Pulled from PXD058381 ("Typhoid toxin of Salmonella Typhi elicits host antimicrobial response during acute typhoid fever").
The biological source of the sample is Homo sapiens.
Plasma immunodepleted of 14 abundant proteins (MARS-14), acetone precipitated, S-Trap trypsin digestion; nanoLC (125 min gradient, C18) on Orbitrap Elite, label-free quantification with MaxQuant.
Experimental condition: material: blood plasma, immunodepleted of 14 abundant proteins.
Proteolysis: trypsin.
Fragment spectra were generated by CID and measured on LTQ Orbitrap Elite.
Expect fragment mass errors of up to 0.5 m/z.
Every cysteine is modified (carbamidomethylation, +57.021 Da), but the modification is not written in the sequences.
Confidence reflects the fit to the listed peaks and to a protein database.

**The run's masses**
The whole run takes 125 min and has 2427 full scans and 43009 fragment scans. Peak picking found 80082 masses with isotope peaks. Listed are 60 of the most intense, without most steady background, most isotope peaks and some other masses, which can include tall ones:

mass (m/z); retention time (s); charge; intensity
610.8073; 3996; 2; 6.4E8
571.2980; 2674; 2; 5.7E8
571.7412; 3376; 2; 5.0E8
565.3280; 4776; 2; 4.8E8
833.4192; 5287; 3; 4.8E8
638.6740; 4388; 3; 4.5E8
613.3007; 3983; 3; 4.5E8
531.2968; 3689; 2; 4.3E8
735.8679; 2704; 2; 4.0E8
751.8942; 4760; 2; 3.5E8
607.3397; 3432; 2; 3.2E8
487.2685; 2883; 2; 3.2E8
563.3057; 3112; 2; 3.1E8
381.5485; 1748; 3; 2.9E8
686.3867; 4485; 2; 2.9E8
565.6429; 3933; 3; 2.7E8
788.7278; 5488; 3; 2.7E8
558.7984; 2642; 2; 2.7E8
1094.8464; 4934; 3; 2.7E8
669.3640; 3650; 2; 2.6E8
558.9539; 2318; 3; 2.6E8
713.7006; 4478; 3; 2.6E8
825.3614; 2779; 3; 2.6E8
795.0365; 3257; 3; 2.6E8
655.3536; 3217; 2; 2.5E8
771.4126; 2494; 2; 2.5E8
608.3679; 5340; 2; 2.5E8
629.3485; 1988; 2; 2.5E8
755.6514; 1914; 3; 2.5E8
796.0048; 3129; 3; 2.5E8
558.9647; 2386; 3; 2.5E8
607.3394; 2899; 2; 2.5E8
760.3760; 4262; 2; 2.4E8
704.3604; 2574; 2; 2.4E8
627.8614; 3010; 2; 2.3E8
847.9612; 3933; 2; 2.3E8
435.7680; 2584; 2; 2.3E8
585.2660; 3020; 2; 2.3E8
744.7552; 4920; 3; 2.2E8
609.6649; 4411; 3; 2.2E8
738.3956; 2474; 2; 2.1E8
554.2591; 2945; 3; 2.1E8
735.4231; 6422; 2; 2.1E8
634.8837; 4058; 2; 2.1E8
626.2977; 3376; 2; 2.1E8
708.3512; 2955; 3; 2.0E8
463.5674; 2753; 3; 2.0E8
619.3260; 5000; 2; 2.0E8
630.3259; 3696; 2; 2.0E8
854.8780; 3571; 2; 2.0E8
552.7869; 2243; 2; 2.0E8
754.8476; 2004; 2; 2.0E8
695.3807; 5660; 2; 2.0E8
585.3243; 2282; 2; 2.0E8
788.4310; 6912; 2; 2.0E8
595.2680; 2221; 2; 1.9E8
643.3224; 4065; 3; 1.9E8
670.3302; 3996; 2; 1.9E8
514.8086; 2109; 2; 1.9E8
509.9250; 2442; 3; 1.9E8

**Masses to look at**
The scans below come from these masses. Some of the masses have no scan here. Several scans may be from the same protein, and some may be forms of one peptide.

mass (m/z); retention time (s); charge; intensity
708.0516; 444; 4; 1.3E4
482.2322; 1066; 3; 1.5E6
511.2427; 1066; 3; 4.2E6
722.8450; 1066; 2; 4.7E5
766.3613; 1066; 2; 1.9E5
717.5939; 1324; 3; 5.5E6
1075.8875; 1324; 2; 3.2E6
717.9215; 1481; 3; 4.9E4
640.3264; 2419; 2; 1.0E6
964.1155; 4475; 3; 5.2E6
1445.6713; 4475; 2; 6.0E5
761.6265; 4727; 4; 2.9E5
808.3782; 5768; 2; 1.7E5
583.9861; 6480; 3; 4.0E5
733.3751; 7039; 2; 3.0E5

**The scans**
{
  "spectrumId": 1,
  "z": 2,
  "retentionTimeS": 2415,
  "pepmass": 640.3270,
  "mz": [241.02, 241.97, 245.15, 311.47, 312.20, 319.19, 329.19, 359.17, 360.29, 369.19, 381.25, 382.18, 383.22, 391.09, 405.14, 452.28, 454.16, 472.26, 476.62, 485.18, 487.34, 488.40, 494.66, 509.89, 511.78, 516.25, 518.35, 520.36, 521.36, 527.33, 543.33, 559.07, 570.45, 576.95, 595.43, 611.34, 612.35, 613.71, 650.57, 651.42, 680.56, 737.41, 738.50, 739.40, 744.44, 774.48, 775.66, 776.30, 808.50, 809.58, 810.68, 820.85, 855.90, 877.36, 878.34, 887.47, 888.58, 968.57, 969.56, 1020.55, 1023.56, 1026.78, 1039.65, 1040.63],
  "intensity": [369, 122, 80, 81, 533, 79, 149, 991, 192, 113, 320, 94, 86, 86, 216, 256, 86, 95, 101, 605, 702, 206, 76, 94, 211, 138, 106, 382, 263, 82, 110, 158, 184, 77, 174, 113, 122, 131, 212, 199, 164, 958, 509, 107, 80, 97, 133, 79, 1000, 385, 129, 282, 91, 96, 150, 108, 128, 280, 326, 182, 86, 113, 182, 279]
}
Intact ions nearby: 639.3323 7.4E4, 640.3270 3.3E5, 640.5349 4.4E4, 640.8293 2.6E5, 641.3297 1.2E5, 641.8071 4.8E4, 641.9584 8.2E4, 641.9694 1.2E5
Interpreted peaks:
mz,ion
359.17,y3
487.34,y4
650.57,y5
737.41,y6
808.50,y7
968.57,y8
485.18,y8^2+
1039.65,y9
520.36,y9^2+
241.02,b2
312.20,b3
472.26,b4
543.33,b5
245.15,y2-NH3
454.16,b4-H2O
612.35,b6-H2O
776.30,b7-NH3
360.29,y3 isotope
488.40,y4 isotope
738.50,y6 isotope
809.58,y7 isotope
Possible sequences:
1) [Formyl]-IVACASYKPSR, 85%
2) something unlisted, 15%

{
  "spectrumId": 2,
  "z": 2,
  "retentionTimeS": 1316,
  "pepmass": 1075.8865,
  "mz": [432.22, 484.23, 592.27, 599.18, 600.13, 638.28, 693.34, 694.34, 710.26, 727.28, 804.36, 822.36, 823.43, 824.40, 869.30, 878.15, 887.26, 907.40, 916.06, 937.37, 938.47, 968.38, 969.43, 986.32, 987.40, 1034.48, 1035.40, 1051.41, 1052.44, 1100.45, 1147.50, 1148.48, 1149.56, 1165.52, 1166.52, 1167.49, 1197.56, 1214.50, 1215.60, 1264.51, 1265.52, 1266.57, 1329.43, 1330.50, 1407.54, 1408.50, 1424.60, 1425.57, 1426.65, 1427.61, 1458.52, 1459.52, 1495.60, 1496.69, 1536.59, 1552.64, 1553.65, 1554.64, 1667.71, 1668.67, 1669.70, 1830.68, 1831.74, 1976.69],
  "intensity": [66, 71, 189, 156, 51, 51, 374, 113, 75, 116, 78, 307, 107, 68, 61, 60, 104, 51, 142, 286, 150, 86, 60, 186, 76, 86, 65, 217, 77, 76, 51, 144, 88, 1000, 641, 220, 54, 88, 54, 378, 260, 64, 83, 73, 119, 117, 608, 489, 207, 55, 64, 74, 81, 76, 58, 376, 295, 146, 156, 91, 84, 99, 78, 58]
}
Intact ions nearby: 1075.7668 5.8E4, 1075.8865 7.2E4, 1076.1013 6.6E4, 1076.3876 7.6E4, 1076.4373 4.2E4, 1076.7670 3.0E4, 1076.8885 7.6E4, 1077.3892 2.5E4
Interpreted peaks:
mz,ion
432.22,y3
592.27,y4
693.34,y5
822.36,y6
937.37,y7
1051.41,y8
1165.52,y9
1264.51,y10
1424.60,y11
1495.60,y12
1552.64,y13
1667.71,y14
1830.68,y15
916.06,y15^2+
484.23,b3
599.18,b4
727.28,b6
887.26,b7
986.32,b8
1100.45,b9
1214.50,b10
1329.43,b11
1458.52,b12
1976.69,b16
804.36,y6-H2O
1034.48,y8-NH3
1147.50,y9-H2O
1148.48,y9-NH3
1407.54,y11-NH3
638.28,b5-H2O
710.26,b6-NH3
869.30,b7-H2O
968.38,b8-H2O
600.13,b4 isotope
694.34,y5 isotope
823.43,y6 isotope
938.47,y7 isotope
969.43,b8-H2O isotope
987.40,b8 isotope
1035.40,y8-NH3 isotope
1052.44,y8 isotope
1149.56,y9-NH3 isotope
1166.52,y9 isotope
1215.60,b10 isotope
1265.52,y10 isotope
1330.50,b11 isotope
1408.50,y11-NH3 isotope
1425.57,y11 isotope
1496.69,y12 isotope
1553.65,y13 isotope
1668.67,y14 isotope
1831.74,y15 isotope
Possible sequences:
1) CCYDGACVNNDETCEQR, 99%

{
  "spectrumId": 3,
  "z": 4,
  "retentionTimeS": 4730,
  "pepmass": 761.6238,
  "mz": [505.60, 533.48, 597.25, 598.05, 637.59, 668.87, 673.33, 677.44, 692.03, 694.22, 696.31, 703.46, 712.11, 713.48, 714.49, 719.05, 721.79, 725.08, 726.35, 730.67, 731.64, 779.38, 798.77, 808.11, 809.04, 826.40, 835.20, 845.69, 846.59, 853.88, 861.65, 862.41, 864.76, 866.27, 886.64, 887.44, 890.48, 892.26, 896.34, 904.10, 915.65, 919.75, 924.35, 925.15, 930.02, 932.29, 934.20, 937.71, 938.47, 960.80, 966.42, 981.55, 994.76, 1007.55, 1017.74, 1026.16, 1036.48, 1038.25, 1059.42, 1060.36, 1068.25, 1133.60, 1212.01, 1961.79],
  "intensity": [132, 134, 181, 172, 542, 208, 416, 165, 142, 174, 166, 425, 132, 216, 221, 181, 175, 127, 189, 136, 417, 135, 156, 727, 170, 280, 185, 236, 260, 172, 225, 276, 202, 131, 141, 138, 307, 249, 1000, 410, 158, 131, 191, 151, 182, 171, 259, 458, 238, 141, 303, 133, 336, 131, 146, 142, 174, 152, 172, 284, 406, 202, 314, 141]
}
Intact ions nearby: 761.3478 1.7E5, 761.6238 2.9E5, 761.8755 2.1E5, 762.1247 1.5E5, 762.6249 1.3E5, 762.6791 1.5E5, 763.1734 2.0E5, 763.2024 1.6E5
Interpreted peaks:
mz,ion
673.33,y6
1036.48,y9
1133.60,y10
808.11,y14^2+
864.76,y15^2+
994.76,y17^2+
1068.25,y18^2+
731.64,y19^3+
1212.01,y21^2+
896.34,y23^3+
637.59,b16^3+
703.46,b18^3+
892.26,b15^2+ or b8-NH3
937.71,y8 or y16^2+
966.42,y25^3+ or b25^3+
Possible sequences:
1) M[Oxidation]PITYDN[Deamidated]GFLFIHTDKPVYTPDQSVK, 40%
2) something unlisted, 60%

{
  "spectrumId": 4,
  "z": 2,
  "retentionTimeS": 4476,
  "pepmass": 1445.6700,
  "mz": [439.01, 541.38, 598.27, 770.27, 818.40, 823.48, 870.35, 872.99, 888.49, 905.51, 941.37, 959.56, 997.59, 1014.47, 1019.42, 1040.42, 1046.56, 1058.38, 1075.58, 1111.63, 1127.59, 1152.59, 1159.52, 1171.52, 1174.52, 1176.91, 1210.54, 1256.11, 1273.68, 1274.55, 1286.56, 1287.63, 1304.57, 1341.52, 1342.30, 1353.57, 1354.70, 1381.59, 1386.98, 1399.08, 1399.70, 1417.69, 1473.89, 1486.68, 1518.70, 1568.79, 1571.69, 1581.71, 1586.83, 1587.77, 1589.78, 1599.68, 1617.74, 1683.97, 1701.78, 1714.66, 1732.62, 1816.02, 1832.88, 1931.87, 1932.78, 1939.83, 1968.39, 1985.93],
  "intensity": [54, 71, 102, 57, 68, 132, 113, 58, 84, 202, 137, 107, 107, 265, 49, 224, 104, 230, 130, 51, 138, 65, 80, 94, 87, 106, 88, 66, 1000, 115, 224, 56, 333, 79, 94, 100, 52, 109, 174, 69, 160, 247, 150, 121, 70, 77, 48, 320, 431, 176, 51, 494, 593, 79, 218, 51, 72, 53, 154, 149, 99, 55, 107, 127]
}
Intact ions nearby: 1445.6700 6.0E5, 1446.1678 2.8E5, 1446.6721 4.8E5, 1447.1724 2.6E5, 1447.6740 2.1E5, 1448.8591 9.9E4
Interpreted peaks:
mz,ion
818.40,y7
905.51,y8
1075.58,y10
1273.68,y12
1386.98,y13
1473.89,y14
1586.83,y15
1701.78,y16
1832.88,y17
1931.87,y18
1381.59,y27^2+
959.56,b10
1058.38,b11
1304.57,b13
1417.69,b14
1617.74,b16
1714.66,b17
1985.93,b20
1159.52,y11-NH3
1568.79,y15-H2O
1683.97,y16-H2O
870.35,b9-H2O
941.37,b10-H2O
1040.42,b11-H2O
1171.52,b12-H2O
1286.56,b13-H2O
1399.70,b14-H2O
1486.68,b15-H2O
1599.68,b16-H2O
1589.78,a16
888.49,b9 or y8-NH3
1274.55,y12 isotope
1287.63,b13-H2O isotope
1587.77,y15 isotope
1932.78,y18 isotope
Possible sequences:
1) EESSSGSSHAVMDISLPTGISANEEDLK, 90%

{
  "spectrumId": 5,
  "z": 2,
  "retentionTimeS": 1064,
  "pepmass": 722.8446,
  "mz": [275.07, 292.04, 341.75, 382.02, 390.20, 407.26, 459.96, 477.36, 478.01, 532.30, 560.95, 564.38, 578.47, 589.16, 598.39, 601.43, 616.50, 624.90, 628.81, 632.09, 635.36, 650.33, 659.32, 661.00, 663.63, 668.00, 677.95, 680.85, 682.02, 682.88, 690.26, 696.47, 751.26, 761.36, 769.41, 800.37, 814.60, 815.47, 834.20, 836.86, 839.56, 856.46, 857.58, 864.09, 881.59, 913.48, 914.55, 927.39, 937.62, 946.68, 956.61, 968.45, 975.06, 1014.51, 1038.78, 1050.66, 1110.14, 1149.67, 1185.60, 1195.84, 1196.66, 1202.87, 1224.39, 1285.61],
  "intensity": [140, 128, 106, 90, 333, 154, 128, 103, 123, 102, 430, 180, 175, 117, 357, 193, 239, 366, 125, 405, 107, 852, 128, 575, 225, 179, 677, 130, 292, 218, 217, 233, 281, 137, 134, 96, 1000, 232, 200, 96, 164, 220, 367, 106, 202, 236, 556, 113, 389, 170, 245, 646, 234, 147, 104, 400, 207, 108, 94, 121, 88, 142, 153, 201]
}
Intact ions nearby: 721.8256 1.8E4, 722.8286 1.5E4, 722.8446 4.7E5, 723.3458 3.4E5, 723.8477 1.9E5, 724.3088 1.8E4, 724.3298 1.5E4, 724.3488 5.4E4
Interpreted peaks:
mz,ion
390.20,y3
477.36,y4
564.38,y5
814.60,y7
913.48,y8
1050.66,y9
532.30,b5
968.45,b9
659.32,y6-H2O
815.47,y7 isotope
Possible sequences:
1) YSSGHVHLSSENK, 98%

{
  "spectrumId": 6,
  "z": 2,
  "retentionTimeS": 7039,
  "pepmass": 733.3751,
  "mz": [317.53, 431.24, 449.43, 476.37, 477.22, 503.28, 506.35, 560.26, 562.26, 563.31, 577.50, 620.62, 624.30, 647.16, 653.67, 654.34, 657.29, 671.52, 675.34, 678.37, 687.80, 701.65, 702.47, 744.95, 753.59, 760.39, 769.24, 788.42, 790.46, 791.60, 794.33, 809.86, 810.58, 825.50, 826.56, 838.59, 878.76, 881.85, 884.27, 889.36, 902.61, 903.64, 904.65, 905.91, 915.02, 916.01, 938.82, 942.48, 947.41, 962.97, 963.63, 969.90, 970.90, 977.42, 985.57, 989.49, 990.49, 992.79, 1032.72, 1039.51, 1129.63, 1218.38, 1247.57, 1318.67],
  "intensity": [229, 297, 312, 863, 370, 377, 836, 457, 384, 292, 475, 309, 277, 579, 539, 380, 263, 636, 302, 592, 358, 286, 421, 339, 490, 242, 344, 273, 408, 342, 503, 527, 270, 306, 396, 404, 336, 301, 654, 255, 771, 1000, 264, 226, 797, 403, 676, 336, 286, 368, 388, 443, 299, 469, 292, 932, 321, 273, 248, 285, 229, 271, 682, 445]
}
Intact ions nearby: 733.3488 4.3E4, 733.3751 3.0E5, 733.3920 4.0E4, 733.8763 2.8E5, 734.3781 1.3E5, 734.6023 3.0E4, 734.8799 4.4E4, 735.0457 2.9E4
Interpreted peaks:
mz,ion
506.35,y4
577.50,y5
678.37,y6
977.42,y8
675.34,b7
788.42,b8
889.36,b9
657.29,b7-H2O
760.39,a8
Possible sequences:
1) [Formyl]-GGSASTWLTAFALR, 20%
2) GGSAS[Formyl]TWLTAFALR, 10%
3) GGS[Formyl]ASTWLTAFALR, 5%
4) something unlisted, 65%

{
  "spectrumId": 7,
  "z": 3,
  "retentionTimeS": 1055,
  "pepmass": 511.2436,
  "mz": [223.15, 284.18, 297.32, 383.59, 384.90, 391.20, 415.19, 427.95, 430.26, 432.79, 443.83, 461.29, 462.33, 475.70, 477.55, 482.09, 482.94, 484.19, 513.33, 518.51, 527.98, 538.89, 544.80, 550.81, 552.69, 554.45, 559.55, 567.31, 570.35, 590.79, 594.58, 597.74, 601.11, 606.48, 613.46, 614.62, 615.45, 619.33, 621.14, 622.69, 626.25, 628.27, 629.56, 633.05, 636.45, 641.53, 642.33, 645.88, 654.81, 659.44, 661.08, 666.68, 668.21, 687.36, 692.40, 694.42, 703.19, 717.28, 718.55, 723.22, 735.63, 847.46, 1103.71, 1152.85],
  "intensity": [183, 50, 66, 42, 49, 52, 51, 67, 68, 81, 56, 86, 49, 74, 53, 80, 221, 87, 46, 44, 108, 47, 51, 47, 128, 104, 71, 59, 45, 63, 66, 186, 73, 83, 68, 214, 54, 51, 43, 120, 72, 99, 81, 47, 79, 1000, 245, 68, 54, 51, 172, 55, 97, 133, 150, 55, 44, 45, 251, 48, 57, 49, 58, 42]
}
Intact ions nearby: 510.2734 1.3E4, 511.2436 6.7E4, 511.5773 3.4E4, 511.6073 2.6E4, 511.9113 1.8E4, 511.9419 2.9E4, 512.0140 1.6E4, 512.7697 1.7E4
Interpreted peaks:
mz,ion
554.45,y10^2+
597.74,y11^2+
641.53,y12^2+
482.09,b5
619.33,b6
718.55,b7
636.45,b12^2+
223.15,a2
Possible sequences:
1) SYSSGHVHLSSENK, 99%

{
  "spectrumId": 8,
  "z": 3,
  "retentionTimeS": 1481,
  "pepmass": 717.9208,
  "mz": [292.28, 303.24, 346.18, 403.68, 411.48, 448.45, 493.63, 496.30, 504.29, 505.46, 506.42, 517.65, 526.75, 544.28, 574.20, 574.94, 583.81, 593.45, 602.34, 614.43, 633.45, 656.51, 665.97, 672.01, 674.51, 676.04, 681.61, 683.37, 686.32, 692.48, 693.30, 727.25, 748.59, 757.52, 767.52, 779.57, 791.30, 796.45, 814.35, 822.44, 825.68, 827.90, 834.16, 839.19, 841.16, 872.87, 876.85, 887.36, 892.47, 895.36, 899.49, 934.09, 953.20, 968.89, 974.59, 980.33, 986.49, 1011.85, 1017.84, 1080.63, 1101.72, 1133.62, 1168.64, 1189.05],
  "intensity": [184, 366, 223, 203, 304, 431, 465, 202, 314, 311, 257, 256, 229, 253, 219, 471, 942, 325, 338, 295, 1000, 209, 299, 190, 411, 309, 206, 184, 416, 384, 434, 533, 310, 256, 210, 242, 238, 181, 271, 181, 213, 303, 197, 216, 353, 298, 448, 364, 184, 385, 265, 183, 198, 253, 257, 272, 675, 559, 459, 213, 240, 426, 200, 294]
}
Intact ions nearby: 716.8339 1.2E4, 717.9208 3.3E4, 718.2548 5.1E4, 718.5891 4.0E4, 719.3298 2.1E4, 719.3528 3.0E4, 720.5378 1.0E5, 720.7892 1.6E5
Compared with scan 2, this peptide measures about 0.98 Da heavier. The peaks in common include scan 2's b6, b7, b8, y5 and y6.
Interpreted peaks:
mz,ion
303.24,y2
693.30,y5
822.44,y6
526.75,y8^2+
583.81,y9^2+
633.45,y10^2+
727.25,b6
887.36,b7
986.49,b8
493.63,b8^2+
665.97,b11^2+
574.20,y4-H2O
980.33,b16-H2O^2+
Possible sequences:
1) CCYDGACVNN[Deamidated]DETCEQR, 60%
2) CCYDGACVN[Deamidated]NDETCEQR, 35%

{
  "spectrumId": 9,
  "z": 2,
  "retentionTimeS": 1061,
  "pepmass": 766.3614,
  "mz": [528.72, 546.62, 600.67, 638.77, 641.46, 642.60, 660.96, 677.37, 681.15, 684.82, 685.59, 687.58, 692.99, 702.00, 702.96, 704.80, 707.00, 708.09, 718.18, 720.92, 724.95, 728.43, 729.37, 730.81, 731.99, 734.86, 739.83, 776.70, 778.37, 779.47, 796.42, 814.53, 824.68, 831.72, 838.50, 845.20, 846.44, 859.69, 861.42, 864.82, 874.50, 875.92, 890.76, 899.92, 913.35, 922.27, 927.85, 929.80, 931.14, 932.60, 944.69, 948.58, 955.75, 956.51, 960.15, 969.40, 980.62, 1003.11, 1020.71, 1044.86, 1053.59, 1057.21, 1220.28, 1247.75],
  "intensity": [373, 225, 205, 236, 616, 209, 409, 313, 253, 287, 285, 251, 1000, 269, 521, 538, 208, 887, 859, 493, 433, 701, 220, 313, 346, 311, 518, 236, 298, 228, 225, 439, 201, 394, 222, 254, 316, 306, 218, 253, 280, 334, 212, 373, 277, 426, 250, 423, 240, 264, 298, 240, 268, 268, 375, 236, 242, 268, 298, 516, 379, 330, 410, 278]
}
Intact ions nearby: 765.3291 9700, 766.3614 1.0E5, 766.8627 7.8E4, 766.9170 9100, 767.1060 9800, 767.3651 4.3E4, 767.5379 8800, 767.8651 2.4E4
Interpreted peaks:
mz,ion
677.37,y6
814.53,y7
913.35,y8
641.46,y12^2+
718.18,b7
796.42,y7-H2O
Possible sequences:
1) SYSSGHVHLSSENK, 60%
2) something unlisted, 40%

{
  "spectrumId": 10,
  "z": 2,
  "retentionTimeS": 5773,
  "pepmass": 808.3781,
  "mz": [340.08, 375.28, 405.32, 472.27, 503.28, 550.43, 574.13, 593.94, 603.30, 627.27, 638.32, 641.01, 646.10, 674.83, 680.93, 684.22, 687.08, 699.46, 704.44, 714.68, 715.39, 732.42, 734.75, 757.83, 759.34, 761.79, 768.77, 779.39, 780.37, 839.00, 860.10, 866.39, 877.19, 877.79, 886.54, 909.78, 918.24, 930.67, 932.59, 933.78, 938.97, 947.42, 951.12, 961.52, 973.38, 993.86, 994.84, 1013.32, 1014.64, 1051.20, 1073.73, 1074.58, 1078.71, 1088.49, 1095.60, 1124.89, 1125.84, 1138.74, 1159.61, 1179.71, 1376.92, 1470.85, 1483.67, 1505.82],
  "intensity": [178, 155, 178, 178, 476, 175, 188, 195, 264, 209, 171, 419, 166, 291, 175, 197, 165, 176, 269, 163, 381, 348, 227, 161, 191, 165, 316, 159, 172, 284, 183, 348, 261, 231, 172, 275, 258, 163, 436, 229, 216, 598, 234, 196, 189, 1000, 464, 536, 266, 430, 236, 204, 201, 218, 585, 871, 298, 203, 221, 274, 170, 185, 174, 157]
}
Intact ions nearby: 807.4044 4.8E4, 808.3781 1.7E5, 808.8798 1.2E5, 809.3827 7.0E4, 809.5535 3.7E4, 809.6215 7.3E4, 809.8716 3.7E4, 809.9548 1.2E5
Interpreted peaks:
mz,ion
375.28,y3
603.30,y5
732.42,y6
932.59,y8
1095.60,y9
684.22,b5
1013.32,b8
340.08,b3-H2O
503.28,b4-H2O
866.39,b7-H2O
933.78,y8 isotope
Possible sequences:
1) [Formyl]-ELSYYSLEDLNNK, 60%
2) ELS[Formyl]YYSLEDLNNK, 30%

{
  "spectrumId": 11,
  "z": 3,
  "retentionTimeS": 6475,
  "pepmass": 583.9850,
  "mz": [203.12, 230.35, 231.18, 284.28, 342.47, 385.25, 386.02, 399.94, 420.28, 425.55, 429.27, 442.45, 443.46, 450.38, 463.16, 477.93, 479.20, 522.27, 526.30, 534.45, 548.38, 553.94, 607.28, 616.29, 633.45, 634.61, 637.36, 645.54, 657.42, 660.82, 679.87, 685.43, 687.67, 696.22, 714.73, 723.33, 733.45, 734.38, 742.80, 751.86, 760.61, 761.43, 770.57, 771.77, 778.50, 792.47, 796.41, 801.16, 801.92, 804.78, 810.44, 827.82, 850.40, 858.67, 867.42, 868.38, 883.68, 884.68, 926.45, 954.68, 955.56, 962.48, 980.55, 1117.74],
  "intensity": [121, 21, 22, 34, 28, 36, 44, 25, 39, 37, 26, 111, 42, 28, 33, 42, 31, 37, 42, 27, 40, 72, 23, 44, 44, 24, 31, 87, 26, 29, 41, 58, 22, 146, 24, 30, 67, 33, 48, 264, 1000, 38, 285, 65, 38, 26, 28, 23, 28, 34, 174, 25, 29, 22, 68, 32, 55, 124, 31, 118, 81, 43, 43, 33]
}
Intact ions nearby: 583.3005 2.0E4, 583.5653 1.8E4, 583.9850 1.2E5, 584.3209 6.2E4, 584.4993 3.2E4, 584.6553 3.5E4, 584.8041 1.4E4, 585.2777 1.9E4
Interpreted peaks:
mz,ion
657.42,y6
770.57,y7
883.68,y8
442.45,y8^2+
954.68,y9
477.93,y9^2+
1117.74,y10
645.54,y12^2+
696.22,y13^2+
760.61,y14^2+
810.44,y15^2+
231.18,b2
633.45,b6
796.41,b7
867.42,b8
980.55,b9
203.12,a2
751.86,y14-H2O^2+ or y14-NH3^2+
634.61,b6 isotope
771.77,y7 isotope
868.38,b8 isotope
955.56,y9 isotope
Possible sequences:
1) MVETTAYALLT[Dehydrated]SLNLK, 50%
2) MVETTAYALLTS[Dehydrated]LNLK, 35%
3) something unlisted, 15%

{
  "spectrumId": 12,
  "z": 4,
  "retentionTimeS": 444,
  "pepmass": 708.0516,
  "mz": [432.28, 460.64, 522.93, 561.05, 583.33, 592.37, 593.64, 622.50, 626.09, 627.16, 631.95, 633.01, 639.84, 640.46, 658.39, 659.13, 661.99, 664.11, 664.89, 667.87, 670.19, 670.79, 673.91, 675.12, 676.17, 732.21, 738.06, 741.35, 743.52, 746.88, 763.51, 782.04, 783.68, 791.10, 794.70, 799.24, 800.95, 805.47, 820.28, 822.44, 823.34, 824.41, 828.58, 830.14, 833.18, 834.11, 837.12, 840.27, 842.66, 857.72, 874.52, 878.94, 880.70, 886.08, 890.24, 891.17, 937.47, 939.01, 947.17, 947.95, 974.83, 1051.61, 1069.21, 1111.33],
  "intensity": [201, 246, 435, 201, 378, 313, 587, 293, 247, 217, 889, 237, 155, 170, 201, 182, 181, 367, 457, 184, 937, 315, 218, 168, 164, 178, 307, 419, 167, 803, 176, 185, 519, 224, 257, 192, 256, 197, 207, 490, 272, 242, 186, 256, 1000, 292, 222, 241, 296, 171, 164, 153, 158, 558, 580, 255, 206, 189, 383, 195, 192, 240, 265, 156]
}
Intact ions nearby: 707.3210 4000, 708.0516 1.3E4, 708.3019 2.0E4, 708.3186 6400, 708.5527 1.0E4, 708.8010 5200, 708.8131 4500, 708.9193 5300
Against scan 2, the neutral mass is about 678.42 Da heavier. Recurring here: that scan's y3, y4, y6 and y7.
Interpreted peaks:
mz,ion
432.28,y3
592.37,y4
822.44,y6
937.47,y7
583.33,y9^2+
667.87,b11^2+
783.68,b13^2+
522.93,b13^3+
833.18,b14^2+
890.24,b15^2+
593.64,b15^3+
947.17,b16^2+
631.95,b16^3+
670.19,b17^3+
1069.21,b18^2+
746.88,b19^3+
886.08,b22^3+
823.34,y6 isotope
Possible sequences:
1) HSVVKKCCYDGACVNNDETCEQR, 99%

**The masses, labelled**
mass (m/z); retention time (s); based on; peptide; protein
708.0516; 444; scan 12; HSVVKKCCYDGACVNNDETCEQR; C5
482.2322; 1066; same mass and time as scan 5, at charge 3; YSSGHVHLSSENK; C5
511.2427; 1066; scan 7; SYSSGHVHLSSENK; C5
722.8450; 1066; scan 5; YSSGHVHLSSENK; C5
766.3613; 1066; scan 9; SYSSGHVHLSSENK (uncertain); C5, if the peptide is right
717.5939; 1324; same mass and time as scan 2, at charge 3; CCYDGACVNNDETCEQR; C5
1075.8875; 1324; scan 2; CCYDGACVNNDETCEQR; C5
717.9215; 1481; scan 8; CCYDGACVNN[Deamidated]DETCEQR (site uncertain); C5
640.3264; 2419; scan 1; [Formyl]-IVACASYKPSR; C5
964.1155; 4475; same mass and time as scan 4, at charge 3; EESSSGSSHAVMDISLPTGISANEEDLK; C5
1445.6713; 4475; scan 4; EESSSGSSHAVMDISLPTGISANEEDLK; C5
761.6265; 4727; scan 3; M[Oxidation]PITYDN[Deamidated]GFLFIHTDKPVYTPDQSVK (only a guess); C5, if the peptide is right
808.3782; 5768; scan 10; [Formyl]-ELSYYSLEDLNNK (site uncertain); C5
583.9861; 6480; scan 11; MVETTAYALLT[Dehydrated]SLNLK (site uncertain); C5
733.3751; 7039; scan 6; [Formyl]-GGSASTWLTAFALR (only a guess); C5, if the peptide is right

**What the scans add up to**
- Scans 1, 2, 4, 5, 7, 8, 10, 11 and 12: 8 peptides of Complement C5 (C5, P01031). These scans cover residues 65-78, 309-321, 692-714, 1247-1262 and 1402-1440 of its 1676 residues. Scans 3, 6 and 9 may belong here too.